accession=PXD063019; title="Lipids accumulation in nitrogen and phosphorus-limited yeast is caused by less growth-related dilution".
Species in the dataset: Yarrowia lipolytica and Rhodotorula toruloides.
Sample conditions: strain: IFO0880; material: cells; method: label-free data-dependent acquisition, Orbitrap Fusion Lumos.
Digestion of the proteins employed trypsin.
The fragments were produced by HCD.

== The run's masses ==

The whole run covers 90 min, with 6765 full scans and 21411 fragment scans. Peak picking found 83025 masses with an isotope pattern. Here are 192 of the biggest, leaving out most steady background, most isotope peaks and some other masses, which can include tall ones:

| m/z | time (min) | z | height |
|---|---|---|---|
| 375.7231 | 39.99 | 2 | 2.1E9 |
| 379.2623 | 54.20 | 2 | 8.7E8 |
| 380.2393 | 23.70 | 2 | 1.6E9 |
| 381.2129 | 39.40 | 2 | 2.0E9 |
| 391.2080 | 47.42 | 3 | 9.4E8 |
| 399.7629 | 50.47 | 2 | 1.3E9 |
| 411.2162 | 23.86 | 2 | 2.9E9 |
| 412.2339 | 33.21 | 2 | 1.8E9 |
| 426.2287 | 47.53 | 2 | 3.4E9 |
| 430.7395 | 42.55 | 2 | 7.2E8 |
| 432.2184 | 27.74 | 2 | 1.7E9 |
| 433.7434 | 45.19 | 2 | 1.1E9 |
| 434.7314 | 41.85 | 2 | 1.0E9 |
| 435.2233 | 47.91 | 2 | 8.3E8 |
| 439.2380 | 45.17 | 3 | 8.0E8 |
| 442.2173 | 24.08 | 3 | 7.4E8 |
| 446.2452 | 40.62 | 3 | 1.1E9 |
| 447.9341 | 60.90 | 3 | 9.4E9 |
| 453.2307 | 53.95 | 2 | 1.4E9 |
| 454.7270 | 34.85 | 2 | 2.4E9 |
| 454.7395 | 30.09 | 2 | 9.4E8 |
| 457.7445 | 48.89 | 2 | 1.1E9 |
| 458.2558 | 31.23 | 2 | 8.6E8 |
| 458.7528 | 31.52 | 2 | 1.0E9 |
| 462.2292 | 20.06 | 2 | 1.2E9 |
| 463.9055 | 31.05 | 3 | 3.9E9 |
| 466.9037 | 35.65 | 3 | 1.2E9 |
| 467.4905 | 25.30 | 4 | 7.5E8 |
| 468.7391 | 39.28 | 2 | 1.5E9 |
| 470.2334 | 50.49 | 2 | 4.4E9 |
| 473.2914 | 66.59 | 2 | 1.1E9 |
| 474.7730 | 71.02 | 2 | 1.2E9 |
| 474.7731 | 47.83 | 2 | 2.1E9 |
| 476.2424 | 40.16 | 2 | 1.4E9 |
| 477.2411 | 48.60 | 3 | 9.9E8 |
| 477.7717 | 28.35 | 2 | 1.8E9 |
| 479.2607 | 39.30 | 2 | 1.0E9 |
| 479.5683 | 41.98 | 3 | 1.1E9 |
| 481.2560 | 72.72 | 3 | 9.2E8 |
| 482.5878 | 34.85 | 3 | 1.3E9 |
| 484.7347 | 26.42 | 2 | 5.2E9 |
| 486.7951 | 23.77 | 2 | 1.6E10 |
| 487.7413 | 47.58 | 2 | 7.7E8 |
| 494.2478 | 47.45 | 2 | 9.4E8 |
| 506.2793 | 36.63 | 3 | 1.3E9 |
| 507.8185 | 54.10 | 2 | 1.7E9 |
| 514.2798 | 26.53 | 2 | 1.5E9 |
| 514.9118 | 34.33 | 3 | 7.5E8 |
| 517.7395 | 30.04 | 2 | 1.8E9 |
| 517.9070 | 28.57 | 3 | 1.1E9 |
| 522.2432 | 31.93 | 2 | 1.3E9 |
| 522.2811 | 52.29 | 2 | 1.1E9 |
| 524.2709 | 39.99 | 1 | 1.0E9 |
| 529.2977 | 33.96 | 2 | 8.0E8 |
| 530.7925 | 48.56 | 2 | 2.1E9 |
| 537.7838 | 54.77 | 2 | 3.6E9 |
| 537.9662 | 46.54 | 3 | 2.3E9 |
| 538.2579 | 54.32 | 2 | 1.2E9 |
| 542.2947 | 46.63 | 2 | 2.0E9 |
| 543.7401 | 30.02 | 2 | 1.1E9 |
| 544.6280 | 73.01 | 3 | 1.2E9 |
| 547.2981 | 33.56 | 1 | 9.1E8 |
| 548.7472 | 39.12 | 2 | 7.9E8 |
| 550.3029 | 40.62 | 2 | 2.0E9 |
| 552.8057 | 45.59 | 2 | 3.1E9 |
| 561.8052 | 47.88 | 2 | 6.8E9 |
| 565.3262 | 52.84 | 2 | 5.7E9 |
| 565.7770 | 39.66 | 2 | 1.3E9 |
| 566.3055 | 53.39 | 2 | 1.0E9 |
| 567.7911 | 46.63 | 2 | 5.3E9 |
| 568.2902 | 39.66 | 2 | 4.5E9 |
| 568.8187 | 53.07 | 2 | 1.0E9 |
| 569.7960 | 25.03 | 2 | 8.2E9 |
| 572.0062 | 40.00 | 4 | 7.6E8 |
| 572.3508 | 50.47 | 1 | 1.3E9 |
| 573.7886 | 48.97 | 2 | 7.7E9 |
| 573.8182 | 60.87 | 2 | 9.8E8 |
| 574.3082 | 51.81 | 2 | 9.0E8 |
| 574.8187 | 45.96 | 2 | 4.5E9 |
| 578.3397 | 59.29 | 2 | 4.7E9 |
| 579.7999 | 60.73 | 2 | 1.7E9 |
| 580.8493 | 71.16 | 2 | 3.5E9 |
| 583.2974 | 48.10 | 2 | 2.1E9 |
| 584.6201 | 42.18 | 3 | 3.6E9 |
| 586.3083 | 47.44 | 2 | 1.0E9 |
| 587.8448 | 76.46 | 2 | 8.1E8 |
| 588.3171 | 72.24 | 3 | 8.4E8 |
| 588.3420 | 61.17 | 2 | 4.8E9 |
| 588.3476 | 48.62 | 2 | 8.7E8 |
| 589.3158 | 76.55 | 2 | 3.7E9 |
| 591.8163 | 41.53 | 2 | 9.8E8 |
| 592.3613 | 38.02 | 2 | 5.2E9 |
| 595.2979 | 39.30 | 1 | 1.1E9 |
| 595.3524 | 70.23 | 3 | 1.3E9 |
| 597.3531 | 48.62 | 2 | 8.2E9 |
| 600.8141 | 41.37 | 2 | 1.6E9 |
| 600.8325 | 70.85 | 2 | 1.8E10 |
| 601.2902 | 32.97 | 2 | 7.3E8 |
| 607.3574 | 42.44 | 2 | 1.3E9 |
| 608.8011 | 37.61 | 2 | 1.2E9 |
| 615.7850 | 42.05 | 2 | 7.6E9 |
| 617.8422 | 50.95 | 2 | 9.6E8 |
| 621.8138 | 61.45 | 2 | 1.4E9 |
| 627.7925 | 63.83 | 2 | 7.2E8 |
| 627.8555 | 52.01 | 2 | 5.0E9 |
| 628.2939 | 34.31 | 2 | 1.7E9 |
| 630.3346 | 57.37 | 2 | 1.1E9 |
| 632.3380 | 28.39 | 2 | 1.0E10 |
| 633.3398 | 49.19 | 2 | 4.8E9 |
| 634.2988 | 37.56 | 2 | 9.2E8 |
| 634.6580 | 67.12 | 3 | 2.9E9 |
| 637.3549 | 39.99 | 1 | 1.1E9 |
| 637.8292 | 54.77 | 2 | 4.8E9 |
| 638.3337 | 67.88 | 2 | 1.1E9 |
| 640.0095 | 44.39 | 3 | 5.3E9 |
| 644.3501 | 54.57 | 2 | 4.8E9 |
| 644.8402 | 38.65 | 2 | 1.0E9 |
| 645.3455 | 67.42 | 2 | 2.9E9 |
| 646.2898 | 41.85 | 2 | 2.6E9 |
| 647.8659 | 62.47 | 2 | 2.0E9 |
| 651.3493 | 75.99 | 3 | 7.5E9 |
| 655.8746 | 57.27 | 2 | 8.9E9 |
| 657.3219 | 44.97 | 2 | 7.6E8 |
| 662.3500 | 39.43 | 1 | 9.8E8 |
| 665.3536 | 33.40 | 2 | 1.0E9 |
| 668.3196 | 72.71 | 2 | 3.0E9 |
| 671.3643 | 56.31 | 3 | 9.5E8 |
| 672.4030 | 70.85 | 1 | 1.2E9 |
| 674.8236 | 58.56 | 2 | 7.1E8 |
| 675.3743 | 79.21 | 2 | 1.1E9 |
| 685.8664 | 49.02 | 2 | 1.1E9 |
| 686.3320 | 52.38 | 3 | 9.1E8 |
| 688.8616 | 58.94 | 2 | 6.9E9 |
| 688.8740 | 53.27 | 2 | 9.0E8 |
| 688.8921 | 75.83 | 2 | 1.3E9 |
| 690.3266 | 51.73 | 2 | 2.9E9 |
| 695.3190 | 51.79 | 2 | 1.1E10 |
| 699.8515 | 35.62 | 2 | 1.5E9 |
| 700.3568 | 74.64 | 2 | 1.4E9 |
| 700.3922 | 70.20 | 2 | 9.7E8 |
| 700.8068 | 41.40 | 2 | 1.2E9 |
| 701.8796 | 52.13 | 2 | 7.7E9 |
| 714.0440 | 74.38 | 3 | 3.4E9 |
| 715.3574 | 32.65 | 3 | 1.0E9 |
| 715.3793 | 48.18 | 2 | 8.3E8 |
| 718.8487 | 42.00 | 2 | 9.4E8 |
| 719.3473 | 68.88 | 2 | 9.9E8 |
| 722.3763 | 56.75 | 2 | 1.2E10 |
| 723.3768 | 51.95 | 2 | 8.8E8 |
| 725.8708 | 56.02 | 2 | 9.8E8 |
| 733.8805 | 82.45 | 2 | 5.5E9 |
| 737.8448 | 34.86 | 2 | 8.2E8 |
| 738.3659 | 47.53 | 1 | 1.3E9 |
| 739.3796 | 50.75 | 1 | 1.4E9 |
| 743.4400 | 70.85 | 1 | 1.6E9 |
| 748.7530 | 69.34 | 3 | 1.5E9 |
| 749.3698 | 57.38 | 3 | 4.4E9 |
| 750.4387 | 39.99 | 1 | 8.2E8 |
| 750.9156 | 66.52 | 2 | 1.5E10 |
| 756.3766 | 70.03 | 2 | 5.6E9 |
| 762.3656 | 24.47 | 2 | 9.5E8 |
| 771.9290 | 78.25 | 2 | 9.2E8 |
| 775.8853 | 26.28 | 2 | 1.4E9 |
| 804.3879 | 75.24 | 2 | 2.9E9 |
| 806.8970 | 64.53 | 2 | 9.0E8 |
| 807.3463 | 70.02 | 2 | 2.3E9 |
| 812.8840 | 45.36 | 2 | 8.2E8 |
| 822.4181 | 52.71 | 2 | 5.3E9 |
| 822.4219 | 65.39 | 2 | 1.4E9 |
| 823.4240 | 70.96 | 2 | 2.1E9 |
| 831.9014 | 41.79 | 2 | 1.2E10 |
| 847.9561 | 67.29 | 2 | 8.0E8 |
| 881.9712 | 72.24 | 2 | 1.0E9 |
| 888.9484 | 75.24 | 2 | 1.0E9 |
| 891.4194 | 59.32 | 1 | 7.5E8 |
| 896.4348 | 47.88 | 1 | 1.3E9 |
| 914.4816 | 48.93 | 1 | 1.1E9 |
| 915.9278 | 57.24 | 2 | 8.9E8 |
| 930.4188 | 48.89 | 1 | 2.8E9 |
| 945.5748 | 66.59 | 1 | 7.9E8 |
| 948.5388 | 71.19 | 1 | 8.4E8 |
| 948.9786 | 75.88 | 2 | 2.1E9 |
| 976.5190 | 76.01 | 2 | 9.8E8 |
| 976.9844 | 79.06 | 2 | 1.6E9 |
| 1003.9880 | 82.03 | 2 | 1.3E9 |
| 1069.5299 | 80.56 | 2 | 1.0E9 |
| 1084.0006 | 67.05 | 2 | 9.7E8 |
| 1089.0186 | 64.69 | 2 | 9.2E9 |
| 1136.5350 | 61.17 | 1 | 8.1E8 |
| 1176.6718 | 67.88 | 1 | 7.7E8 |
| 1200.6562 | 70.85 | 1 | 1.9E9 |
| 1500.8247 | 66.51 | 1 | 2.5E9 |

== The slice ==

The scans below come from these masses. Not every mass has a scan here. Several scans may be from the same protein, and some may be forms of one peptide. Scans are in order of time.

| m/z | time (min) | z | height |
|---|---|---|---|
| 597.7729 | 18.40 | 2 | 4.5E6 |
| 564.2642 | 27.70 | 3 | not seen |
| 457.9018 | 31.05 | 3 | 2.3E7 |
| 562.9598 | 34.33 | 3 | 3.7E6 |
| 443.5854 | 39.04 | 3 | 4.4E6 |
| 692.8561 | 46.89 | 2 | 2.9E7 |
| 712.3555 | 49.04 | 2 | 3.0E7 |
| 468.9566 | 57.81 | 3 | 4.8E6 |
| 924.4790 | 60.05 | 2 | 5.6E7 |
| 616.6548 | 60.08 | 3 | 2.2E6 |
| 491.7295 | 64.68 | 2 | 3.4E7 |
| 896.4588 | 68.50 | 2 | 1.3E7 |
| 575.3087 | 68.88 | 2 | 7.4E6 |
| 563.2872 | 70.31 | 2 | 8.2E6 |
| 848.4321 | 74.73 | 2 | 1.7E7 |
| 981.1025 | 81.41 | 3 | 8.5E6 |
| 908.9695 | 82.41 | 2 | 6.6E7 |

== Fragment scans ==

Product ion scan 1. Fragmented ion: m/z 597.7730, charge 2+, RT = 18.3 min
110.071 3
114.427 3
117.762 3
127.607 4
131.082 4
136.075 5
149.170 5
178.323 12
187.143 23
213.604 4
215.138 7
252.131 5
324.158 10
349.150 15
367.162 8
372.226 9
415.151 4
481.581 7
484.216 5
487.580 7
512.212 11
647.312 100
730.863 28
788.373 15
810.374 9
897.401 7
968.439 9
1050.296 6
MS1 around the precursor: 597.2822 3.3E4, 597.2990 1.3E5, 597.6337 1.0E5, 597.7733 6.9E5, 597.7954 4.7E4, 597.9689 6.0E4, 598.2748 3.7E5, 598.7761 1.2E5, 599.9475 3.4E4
ID: EPASYPGSSGSR
Estimated probability: 0.90
Source protein: Hydantoinase B/oxoprolinase domain-containing protein (AAT19DRAFT_9536, A0A2T0A2F8)
Assigned peaks: 136.075 Imm-Y | 324.158 y_7 2+ | 367.162 b_4-H2O | 647.312 y_7 | 810.374 y_8 | 897.401 y_9 | 968.439 y_10

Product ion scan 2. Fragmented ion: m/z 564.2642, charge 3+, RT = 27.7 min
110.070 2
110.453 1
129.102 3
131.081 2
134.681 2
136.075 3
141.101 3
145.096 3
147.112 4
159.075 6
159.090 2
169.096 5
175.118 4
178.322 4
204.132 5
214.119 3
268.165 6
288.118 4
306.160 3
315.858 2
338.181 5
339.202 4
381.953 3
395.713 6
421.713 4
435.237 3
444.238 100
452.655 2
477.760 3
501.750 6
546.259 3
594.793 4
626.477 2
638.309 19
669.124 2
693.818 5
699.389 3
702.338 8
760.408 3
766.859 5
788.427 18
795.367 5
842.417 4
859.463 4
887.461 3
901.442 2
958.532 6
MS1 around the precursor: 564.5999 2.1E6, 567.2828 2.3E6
ID: TGEQSWDPPTSSSRR
Estimated probability: 0.99
Source protein: BY PROTMAP: gi|472581657|gb|EMS19380.1| cell division control protein Cdc25 [Rhodosporidium toruloides NP11] gi|647398380|emb|CDR42239.1| RHTO0S06e11364g1_1 [Rhodosporidium toruloides] (FGENESH: predicted gene_3.636, A0A0K3C9C3)
Assigned peaks: 131.081 a_2 | 159.075 b_2 | 159.090 Imm-W | 175.118 y_1 | 288.118 b_3 | 338.181 y_6-H2O 2+ | 395.713 y_7 2+ | 435.237 y_8-H2O 2+ | 444.238 y_8 2+ | 501.750 y_9 2+ | 594.793 y_10 2+ | 638.309 y_11 2+ | 693.818 y_12-NH3 2+ | 702.338 y_12 2+ | 766.859 y_13 2+ | 795.367 y_14 2+ | 887.461 y_8

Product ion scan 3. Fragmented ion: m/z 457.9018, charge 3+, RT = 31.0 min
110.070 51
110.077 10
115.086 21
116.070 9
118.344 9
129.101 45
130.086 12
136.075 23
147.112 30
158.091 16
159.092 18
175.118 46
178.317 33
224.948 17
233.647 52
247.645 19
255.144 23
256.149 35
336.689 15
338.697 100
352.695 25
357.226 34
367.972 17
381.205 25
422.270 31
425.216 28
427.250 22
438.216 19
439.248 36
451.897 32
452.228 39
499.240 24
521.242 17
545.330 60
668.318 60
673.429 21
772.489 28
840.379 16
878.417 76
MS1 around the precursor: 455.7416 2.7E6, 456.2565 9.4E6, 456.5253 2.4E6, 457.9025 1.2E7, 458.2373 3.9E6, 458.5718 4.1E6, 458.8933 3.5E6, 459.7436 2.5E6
ID: unknown

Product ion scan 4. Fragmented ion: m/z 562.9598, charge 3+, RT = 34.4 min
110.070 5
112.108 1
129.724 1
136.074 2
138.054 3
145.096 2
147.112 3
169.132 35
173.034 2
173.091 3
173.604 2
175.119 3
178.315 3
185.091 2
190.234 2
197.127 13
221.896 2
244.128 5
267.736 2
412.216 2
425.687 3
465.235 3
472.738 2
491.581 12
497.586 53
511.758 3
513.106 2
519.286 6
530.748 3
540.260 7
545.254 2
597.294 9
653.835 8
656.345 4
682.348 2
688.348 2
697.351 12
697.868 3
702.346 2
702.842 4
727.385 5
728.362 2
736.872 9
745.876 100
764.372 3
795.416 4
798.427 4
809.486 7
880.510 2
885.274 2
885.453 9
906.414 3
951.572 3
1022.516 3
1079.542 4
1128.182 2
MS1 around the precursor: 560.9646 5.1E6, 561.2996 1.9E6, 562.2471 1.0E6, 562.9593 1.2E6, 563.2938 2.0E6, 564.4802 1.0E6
ID: PVPSINGHSAAHTAATR
Estimated probability: 0.99
Source protein: cystathionine gamma-lyase (AAT19DRAFT_9499, A0A2T0A2E2)
Assigned peaks: 110.070 Imm-H | 145.096 TA-CO internal | 169.132 a_2 | 173.091 TA internal | 175.119 y_1 | 185.091 PS internal | 197.127 b_2 | 244.128 TAA internal | 465.235 y_14 3+ | 497.586 y_15 3+ | 511.758 y_10 2+ | 519.286 y_5 | 540.260 y_11 2+ | 597.294 y_12 2+ | 653.835 y_13 2+ | 656.345 y_6 | 688.348 y_14-H2O 2+ | 697.351 y_14 2+ | 727.385 y_7 | 736.872 y_15-H2O 2+ | 745.876 y_15 2+ | 795.416 y_16 2+ | 798.427 y_8 | 885.453 y_9 | 1022.516 y_10 | 1079.542 y_11

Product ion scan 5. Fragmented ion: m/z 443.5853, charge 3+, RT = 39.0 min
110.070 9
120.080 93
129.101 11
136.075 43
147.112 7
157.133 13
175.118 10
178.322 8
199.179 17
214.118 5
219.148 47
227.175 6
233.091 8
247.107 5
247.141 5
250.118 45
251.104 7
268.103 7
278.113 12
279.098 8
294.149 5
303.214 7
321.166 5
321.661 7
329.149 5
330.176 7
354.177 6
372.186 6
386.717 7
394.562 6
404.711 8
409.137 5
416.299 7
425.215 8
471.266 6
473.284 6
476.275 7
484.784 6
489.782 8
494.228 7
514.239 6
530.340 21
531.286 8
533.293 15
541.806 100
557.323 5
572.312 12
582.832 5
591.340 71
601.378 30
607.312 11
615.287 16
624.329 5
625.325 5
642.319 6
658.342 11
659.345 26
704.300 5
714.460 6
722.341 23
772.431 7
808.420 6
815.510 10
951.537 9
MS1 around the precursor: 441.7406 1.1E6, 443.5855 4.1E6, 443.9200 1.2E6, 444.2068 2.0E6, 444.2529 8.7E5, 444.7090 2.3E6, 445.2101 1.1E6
ID: no peptide assigned

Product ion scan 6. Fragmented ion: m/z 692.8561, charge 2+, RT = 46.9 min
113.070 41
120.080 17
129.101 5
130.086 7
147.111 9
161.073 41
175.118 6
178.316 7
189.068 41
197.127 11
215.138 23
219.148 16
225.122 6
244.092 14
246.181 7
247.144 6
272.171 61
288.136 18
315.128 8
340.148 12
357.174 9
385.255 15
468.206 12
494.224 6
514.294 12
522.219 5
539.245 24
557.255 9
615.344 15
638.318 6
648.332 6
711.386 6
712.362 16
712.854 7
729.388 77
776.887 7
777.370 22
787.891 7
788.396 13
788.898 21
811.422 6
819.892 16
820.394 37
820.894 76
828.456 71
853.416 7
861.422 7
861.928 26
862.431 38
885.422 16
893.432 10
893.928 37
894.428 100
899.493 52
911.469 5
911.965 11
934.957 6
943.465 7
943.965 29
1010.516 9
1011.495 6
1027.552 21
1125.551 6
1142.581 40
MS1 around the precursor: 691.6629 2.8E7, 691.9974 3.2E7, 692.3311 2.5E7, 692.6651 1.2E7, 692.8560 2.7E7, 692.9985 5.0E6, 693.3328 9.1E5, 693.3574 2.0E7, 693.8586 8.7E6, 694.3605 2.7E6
ID: ELDQAVNTEIPR
Estimated probability: 0.99
Source protein: Uncharacterized protein (FGENESH: predicted gene_6.506, A0A0K3CFI2)
Assigned peaks: 175.118 y_1 | 215.138 a_2 | 225.122 b_2-H2O | 272.171 y_2 | 315.128 DQA internal | 340.148 b_3-H2O | 357.174 LDQ internal | 385.255 y_3 | 468.206 b_4-H2O | 514.294 y_4 | 539.245 b_5-H2O | 557.255 b_5 | 615.344 y_5 | 638.318 b_6-H2O | 712.362 y_6-NH3 | 729.388 y_6 | 811.422 y_7-NH3 | 828.456 y_7 | 899.493 y_8 | 1010.516 y_9-NH3 | 1027.552 y_9 | 1125.551 y_10-NH3 | 1142.581 y_10

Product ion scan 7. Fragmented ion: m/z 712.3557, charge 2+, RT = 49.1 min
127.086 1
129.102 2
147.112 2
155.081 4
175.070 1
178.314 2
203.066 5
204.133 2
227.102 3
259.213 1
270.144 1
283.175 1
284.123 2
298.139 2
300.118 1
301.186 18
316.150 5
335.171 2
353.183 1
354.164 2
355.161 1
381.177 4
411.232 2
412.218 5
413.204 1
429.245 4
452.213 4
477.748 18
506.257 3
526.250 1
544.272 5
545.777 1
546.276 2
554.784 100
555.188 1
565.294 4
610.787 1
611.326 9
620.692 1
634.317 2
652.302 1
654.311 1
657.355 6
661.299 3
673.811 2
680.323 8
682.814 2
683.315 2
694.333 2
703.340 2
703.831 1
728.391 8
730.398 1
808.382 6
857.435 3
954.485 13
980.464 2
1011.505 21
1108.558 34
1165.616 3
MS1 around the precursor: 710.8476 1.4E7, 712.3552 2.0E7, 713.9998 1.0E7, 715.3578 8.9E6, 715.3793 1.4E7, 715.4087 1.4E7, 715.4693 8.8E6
ID: SDLPGPEALDQPGK
Estimated probability: 0.99
Source protein: BY PROTMAP: gi|472587821|gb|EMS25317.1| phospholipase A-2-activating protein [Rhodosporidium toruloides NP11] gi|647398882|emb|CDR43145.1| RHTO0S07e08812g1_1 [Rhodosporidium toruloides] (FGENESH: predicted gene_7.296, A0A0K3CHT3)
Assigned peaks: 127.086 PG-CO internal | 129.102 y_1-H2O | 147.112 y_1 | 155.081 PG internal | 175.070 a_2 | 203.066 b_2 | 204.133 y_2 | 227.102 PE internal | 283.175 y_3-H2O | 284.123 GPE internal | 298.139 b_3-H2O | 301.186 y_3 | 316.150 b_3 | 355.161 GPEA internal | 381.177 PGPE internal | 411.232 y_4-H2O | 412.218 y_4-NH3 | 413.204 b_4 | 429.245 y_4 | 452.213 b_5-H2O | 477.748 y_9 2+ | 506.257 y_10 2+ | 526.250 PEALD internal | 544.272 y_5 | 545.777 y_11-H2O 2+ | 546.276 y_11-NH3 2+ | 554.784 y_11 2+ | 565.294 PGPEAL internal | 611.326 y_12 2+ | 654.311 PEALDQ internal | 657.355 y_6 | 728.391 y_7 | 857.435 y_8 | 954.485 y_9 | 1011.505 y_10 | 1108.558 y_11

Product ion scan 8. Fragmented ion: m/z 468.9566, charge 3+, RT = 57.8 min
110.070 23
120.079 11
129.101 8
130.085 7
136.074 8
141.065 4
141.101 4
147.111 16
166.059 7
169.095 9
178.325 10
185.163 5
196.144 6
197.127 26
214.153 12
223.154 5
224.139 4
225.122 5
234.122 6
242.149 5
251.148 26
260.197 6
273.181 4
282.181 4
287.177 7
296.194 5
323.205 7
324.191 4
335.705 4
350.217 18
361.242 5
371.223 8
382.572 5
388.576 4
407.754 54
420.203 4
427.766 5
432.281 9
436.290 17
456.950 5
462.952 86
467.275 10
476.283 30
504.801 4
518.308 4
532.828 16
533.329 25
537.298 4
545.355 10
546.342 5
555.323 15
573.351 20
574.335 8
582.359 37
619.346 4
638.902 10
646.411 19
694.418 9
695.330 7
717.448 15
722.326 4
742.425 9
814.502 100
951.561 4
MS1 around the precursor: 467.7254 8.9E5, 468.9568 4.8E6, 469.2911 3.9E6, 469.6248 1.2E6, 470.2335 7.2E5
ID: QLVLHPAITATLK
Estimated probability: 0.99
Source protein: Peroxisomal biogenesis factor 11 (AAT19DRAFT_14061, A0A2T0AAL5)
Assigned peaks: 110.070 Imm-H | 129.101 y_1-H2O | 130.085 y_1-NH3 | 141.101 PA-CO internal | 147.111 y_1 | 169.095 PA internal | 214.153 a_2 | 223.154 LH-CO internal | 224.139 b_2-H2O | 225.122 b_2-NH3 | 242.149 b_2 | 251.148 LH internal | 260.197 y_2 | 282.181 PAI internal | 287.177 b_5-H2O 2+ | 323.205 b_3-H2O | 324.191 b_3-NH3 | 335.705 b_6-H2O 2+ | 350.217 VLH internal | 361.242 y_3 | 371.223 b_7-H2O 2+ | 388.576 y_11 3+ | 407.754 y_8 2+ | 427.766 b_8-H2O 2+ | 432.281 y_4 | 436.290 b_4-H2O | 462.952 prec-H2O 3+ | 467.275 y_9-H2O 2+ | 476.283 y_9 2+ | 532.828 y_10 2+ | 533.329 y_5 | 573.351 b_5-H2O | 574.335 b_5-NH3 | 582.359 y_11 2+ | 638.902 y_12 2+ | 646.411 y_6 | 717.448 y_7 | 742.425 b_7-NH3 | 814.502 y_8 | 951.561 y_9

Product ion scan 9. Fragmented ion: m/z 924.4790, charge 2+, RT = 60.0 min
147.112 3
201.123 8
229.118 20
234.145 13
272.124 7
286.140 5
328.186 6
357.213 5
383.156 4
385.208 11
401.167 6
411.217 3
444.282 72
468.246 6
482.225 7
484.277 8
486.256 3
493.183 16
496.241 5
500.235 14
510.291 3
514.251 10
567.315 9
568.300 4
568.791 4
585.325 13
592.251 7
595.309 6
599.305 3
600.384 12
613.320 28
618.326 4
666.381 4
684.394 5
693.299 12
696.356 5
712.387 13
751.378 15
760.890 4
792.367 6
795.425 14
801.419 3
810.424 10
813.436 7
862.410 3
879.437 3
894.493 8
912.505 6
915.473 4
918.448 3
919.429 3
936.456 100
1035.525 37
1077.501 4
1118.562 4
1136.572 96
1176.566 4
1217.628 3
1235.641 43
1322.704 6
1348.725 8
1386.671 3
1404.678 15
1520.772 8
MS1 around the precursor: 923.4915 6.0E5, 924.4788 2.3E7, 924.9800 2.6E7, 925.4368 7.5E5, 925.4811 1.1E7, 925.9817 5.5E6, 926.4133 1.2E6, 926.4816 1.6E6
ID: VEVGDIVTVGQC[Trioxidation]RPLSK
Estimated probability: 0.90
Source protein: Small ribosomal subunit protein uS17 (AAT19DRAFT_13898, A0A2T0AA83)
Assigned peaks: 147.112 y_1 | 201.123 a_2 | 229.118 b_2 | 234.145 y_2 | 272.124 VGD internal | 286.140 EVG internal | 328.186 b_3 | 357.213 a_4 | 385.208 b_4 | 401.167 EVGD internal | 444.282 y_4 | 482.225 b_5-H2O | 493.183 GQC[Trioxidation]R internal | 500.235 b_5 | 568.791 y_10 2+ | 585.325 a_6 | 595.309 b_6-H2O | 600.384 y_5 | 613.320 b_6 | 618.326 y_11 2+ | 684.394 a_7 | 712.387 b_7 | 751.378 y_6 | 760.890 y_14 2+ | 795.425 b_8-H2O | 801.419 y_15-H2O 2+ | 810.424 y_15 2+ | 813.436 b_8 | 862.410 y_7-NH3 | 879.437 y_7 | 894.493 b_9-H2O | 912.505 b_9 | 915.473 prec-H2O 2+ | 918.448 y_8-H2O | 919.429 y_8-NH3 | 936.456 y_8 | 1035.525 y_9 | 1118.562 y_10-H2O | 1136.572 y_10 | 1217.628 y_11-H2O | 1235.641 y_11 | 1348.725 y_12 | 1386.671 b_13-H2O | 1404.678 b_13 | 1520.772 y_14

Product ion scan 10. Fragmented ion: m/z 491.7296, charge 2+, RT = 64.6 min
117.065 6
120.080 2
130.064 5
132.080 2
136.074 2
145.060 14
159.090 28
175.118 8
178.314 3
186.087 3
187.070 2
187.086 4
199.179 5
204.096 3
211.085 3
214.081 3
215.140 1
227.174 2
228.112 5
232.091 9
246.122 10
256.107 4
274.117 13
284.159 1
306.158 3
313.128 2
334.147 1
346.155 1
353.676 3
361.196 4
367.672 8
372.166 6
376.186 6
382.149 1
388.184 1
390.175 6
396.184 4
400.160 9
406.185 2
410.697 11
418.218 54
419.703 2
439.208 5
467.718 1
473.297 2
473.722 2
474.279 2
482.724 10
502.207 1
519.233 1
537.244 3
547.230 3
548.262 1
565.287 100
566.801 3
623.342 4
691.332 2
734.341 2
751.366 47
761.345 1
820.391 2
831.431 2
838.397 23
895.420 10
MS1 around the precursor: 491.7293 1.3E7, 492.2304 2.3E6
ID: SGSWFGWR
Estimated probability: 0.99
Source protein: BY PROTMAP: gi|342320550|gb|EGU12490.1| Serine/threonine protein phosphatase PP2A-associated protein [Rhodotorula glutinis ATCC 204091] (FGENESH: predicted gene_7.88, A0A0K3CGX7)
Assigned peaks: 117.065 a_2 | 120.080 Imm-F | 145.060 b_2 | 159.090 Imm-W | 175.118 y_1 | 204.096 a_3 | 214.081 b_3-H2O | 232.091 b_3 | 246.122 SW-CO internal | 256.107 SW-H2O internal | 274.117 SW internal | 361.196 y_2 | 367.672 y_5-NH3 2+ | 376.186 y_5 2+ | 400.160 b_4-H2O | 410.697 y_6-H2O 2+ | 418.218 y_3 | 419.703 y_6 2+ | 439.208 y_7-H2O 2+ | 482.724 prec-H2O 2+ | 547.230 b_5-H2O | 548.262 y_4-NH3 | 565.287 y_4 | 734.341 y_5-NH3 | 751.366 y_5 | 820.391 y_6-H2O | 838.397 y_6 | 895.420 y_7

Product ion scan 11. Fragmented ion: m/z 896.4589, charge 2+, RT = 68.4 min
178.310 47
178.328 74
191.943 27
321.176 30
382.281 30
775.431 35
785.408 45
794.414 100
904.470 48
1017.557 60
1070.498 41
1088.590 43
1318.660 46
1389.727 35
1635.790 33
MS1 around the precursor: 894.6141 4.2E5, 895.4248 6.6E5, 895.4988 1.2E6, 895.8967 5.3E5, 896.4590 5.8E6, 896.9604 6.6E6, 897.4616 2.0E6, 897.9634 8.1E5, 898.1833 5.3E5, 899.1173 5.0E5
ID: GFPTATEALENQIVSSK
Estimated probability: 0.99
Source protein: Uncharacterized protein (FGENESH: predicted gene_3.21, A0A0K3C7L4)
Assigned peaks: 321.176 y_3 | 775.431 y_7 | 785.408 y_15-H2O 2+ | 794.414 y_15 2+ | 904.470 y_8 | 1017.557 y_9 | 1088.590 y_10 | 1389.727 y_13

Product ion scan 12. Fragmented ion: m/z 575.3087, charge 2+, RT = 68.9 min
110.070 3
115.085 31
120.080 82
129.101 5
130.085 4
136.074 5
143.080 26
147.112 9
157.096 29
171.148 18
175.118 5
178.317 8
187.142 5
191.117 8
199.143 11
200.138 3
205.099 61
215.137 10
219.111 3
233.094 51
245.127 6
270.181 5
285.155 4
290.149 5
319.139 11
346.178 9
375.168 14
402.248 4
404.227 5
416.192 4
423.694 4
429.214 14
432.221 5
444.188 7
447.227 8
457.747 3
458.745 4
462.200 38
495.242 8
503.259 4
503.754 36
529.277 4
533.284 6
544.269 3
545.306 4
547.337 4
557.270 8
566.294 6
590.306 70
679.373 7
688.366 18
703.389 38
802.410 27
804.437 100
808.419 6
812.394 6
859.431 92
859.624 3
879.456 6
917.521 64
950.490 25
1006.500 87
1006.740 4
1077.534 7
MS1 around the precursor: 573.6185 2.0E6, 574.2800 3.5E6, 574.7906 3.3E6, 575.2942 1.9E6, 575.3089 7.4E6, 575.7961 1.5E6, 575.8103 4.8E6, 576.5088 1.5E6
ID: TMITLGMLNR
Estimated probability: 0.99
Source protein: BY PROTMAP: gi|472581657|gb|EMS19380.1| cell division control protein Cdc25 [Rhodosporidium toruloides NP11] gi|647398380|emb|CDR42239.1| RHTO0S06e11364g1_1 [Rhodosporidium toruloides] (FGENESH: predicted gene_3.636, A0A0K3C9C3)
Assigned peaks: 175.118 y_1 | 205.099 a_2 | 233.094 b_2 | 346.178 b_3 | 402.248 y_3 | 416.192 GMLN internal | 429.214 b_4-H2O | 447.227 b_4 | 533.284 y_4 | 590.306 y_5 | 703.389 y_6 | 804.437 y_7 | 917.521 y_8

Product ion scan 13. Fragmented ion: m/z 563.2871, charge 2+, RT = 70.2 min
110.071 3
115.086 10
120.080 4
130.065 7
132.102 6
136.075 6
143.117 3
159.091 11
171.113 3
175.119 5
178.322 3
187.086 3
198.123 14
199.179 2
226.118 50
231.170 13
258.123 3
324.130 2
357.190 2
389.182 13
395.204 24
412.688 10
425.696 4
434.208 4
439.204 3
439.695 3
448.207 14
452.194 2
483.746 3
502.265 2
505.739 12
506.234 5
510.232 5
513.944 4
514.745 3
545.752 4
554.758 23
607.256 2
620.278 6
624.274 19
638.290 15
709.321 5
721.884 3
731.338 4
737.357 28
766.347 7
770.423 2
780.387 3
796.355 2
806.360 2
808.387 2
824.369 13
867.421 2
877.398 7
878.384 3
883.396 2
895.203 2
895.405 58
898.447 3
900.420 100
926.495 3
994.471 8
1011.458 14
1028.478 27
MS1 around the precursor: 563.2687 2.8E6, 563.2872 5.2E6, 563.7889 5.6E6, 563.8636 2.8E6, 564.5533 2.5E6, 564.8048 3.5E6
ID: GHEQSVWAVL
Estimated probability: 0.99
Source protein: BY PROTMAP: gi|472587821|gb|EMS25317.1| phospholipase A-2-activating protein [Rhodosporidium toruloides NP11] gi|647398882|emb|CDR43145.1| RHTO0S07e08812g1_1 [Rhodosporidium toruloides] (FGENESH: predicted gene_7.296, A0A0K3CHT3)
Assigned peaks: 110.071 Imm-H | 132.102 y_1 | 159.091 Imm-W | 231.170 y_2 | 324.130 b_3 | 357.190 VWA internal | 412.688 b_7 2+ | 439.204 b_8-H2O 2+ | 439.695 b_8-NH3 2+ | 448.207 b_8 2+ | 452.194 b_4 | 620.278 b_6-H2O | 638.290 b_6 | 806.360 b_7-H2O | 824.369 b_7 | 877.398 b_8-H2O | 878.384 b_8-NH3 | 895.405 b_8 | 994.471 b_9

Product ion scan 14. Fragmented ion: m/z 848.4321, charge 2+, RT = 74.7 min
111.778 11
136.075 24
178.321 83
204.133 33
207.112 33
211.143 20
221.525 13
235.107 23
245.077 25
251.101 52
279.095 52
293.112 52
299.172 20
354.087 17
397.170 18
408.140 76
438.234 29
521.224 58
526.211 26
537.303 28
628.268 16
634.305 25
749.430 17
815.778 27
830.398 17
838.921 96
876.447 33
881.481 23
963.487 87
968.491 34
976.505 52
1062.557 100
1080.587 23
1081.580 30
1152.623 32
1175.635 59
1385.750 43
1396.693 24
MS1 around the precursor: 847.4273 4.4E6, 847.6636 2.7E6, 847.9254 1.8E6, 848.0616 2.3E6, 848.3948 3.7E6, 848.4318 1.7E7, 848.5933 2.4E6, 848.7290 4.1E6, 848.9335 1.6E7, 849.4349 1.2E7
ID: DYELLVSRPLAQEY
Estimated probability: 0.99
Source protein: RNA polymerase II-associated protein (FGENESH: predicted gene_1.240, A0A0K3C479)
Assigned peaks: 136.075 Imm-Y | 211.143 PL internal | 251.101 a_2 | 279.095 b_2 | 293.112 y_2-H2O | 408.140 b_3 | 521.224 b_4 | 634.305 b_5 | 876.447 y_7 | 963.487 y_8 | 976.505 b_8 | 1062.557 y_9 | 1175.635 y_10 | 1385.750 b_12

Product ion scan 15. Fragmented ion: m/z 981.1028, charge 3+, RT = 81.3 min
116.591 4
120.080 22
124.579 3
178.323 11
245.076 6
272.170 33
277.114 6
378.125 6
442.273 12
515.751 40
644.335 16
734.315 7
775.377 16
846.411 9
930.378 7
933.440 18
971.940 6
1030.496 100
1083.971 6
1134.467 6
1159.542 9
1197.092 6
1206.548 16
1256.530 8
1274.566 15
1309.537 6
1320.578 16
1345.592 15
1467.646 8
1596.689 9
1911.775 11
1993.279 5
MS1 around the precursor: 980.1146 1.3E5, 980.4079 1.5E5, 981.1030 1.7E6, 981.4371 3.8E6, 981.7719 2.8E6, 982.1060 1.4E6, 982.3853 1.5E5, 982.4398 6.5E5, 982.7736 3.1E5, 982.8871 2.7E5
ID: DDFASLSGHYLNFEADEPSAMSDAVPR
Estimated probability: 0.99
Source protein: BY PROTMAP: gi|647403223|emb|CDR49365.1| RHTO0S26e00276g1_1 [Rhodosporidium toruloides] (FGENESH: predicted gene_4.141, A0A0K3C9R7)
Assigned peaks: 120.080 Imm-F | 245.076 DE internal | 272.170 y_2 | 378.125 b_3 | 442.273 y_4 | 515.751 y_10 2+ | 644.335 y_6 | 775.377 y_7 | 846.411 y_8 | 930.378 b_9 | 933.440 y_9 | 1030.496 y_10 | 1083.971 b_20 2+ | 1159.542 y_11 | 1206.548 b_11 | 1274.566 y_12 | 1320.578 b_12 | 1345.592 y_13 | 1467.646 b_13 | 1596.689 b_14 | 1911.775 b_17

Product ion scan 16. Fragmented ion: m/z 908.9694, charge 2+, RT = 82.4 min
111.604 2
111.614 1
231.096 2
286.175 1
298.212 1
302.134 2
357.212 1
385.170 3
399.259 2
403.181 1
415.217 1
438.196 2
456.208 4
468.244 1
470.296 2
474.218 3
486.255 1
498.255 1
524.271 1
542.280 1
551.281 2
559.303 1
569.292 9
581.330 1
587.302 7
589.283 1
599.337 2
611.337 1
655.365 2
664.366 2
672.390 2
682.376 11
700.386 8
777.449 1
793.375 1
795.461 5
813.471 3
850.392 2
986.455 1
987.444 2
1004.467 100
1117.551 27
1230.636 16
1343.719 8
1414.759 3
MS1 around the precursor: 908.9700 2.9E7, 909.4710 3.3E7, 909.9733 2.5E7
ID: TEATALLLPGGGFGGNWR
Estimated probability: 0.99
Source protein: BY PROTMAP: gi|472581657|gb|EMS19380.1| cell division control protein Cdc25 [Rhodosporidium toruloides NP11] gi|647398380|emb|CDR42239.1| RHTO0S06e11364g1_1 [Rhodosporidium toruloides] (FGENESH: predicted gene_3.636, A0A0K3C9C3)
Assigned peaks: 231.096 b_2 | 286.175 TAL internal | 298.212 ALL internal | 302.134 b_3 | 357.212 ATAL internal | 385.170 b_4-H2O | 399.259 TALL internal | 403.181 b_4 | 456.208 b_5-H2O | 474.218 b_5 | 559.303 a_6 | 569.292 b_6-H2O | 587.302 b_6 | 589.283 y_5 | 672.390 a_7 | 682.376 b_7-H2O | 700.386 b_7 | 793.375 y_7 | 795.461 b_8-H2O | 813.471 b_8 | 850.392 y_8 | 987.444 y_10-NH3 | 1004.467 y_10 | 1117.551 y_11 | 1230.636 y_12 | 1343.719 y_13 | 1414.759 y_14

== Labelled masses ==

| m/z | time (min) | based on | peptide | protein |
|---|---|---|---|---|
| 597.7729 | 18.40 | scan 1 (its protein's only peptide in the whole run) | EPASYPGSSGSR | Hydantoinase B/oxoprolinase domain-containing protein (A0A2T0A2F8) (rests on one peptide) |
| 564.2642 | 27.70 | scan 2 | TGEQSWDPPTSSSRR | BY PROTMAP: gi|472581657|gb|EMS19380.1| cell division control protein Cdc25 [Rhodosporidium toruloides NP11] gi|647398380|emb|CDR42239.1| RHTO0S06e11364g1_1 [Rhodosporidium toruloides] (A0A0K3C9C3) |
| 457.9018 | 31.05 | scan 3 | no label | - |
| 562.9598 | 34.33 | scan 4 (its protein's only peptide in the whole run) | PVPSINGHSAAHTAATR | cystathionine gamma-lyase (A0A2T0A2E2) (rests on one peptide) |
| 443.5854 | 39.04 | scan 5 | no label | - |
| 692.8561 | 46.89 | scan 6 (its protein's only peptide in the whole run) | ELDQAVNTEIPR | Uncharacterized protein (A0A0K3CFI2) (rests on one peptide) |
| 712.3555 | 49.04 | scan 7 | SDLPGPEALDQPGK | BY PROTMAP: gi|472587821|gb|EMS25317.1| phospholipase A-2-activating protein [Rhodosporidium toruloides NP11] gi|647398882|emb|CDR43145.1| RHTO0S07e08812g1_1 [Rhodosporidium toruloides] (A0A0K3CHT3) |
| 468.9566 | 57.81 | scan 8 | QLVLHPAITATLK | Peroxisomal biogenesis factor 11 (A0A2T0AAL5) |
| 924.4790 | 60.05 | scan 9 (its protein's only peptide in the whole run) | VEVGDIVTVGQC[Trioxidation]RPLSK | Small ribosomal subunit protein uS17 (A0A2T0AA83) (rests on one peptide) |
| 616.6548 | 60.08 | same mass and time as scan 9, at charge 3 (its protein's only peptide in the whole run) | VEVGDIVTVGQC[Trioxidation]RPLSK | Small ribosomal subunit protein uS17 (A0A2T0AA83) (rests on one peptide) |
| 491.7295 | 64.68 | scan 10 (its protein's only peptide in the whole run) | SGSWFGWR | BY PROTMAP: gi|342320550|gb|EGU12490.1| Serine/threonine protein phosphatase PP2A-associated protein [Rhodotorula glutinis ATCC 204091] (A0A0K3CGX7) (rests on one peptide) |
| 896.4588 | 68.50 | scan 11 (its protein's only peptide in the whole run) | GFPTATEALENQIVSSK | Uncharacterized protein (A0A0K3C7L4) (rests on one peptide) |
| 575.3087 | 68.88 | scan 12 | TMITLGMLNR | BY PROTMAP: gi|472581657|gb|EMS19380.1| cell division control protein Cdc25 [Rhodosporidium toruloides NP11] gi|647398380|emb|CDR42239.1| RHTO0S06e11364g1_1 [Rhodosporidium toruloides] (A0A0K3C9C3) |
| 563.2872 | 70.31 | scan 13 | GHEQSVWAVL | BY PROTMAP: gi|472587821|gb|EMS25317.1| phospholipase A-2-activating protein [Rhodosporidium toruloides NP11] gi|647398882|emb|CDR43145.1| RHTO0S07e08812g1_1 [Rhodosporidium toruloides] (A0A0K3CHT3) |
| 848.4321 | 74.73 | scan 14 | DYELLVSRPLAQEY | RNA polymerase II-associated protein (A0A0K3C479) |
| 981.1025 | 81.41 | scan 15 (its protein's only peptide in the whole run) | DDFASLSGHYLNFEADEPSAMSDAVPR | BY PROTMAP: gi|647403223|emb|CDR49365.1| RHTO0S26e00276g1_1 [Rhodosporidium toruloides] (A0A0K3C9R7) (rests on one peptide) |
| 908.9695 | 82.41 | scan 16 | TEATALLLPGGGFGGNWR | BY PROTMAP: gi|472581657|gb|EMS19380.1| cell division control protein Cdc25 [Rhodosporidium toruloides NP11] gi|647398380|emb|CDR42239.1| RHTO0S06e11364g1_1 [Rhodosporidium toruloides] (A0A0K3C9C3) |

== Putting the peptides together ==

- Scans 2, 12 and 16: 3 peptides of BY PROTMAP: gi|472581657|gb|EMS19380.1| cell division control protein Cdc25 [Rhodosporidium toruloides NP11] gi|647398380|emb|CDR42239.1| RHTO0S06e11364g1_1 [Rhodosporidium toruloides] (FGENESH: predicted gene_3.636, A0A0K3C9C3). These scans cover residues 280-294, 623-640 and 1349-1358 of its 1489 residues.
- Scans 7 and 13: 2 peptides of BY PROTMAP: gi|472587821|gb|EMS25317.1| phospholipase A-2-activating protein [Rhodosporidium toruloides NP11] gi|647398882|emb|CDR43145.1| RHTO0S07e08812g1_1 [Rhodosporidium toruloides] (FGENESH: predicted gene_7.296, A0A0K3CHT3). These scans cover residues 196-205 and 395-408 of its 838 residues.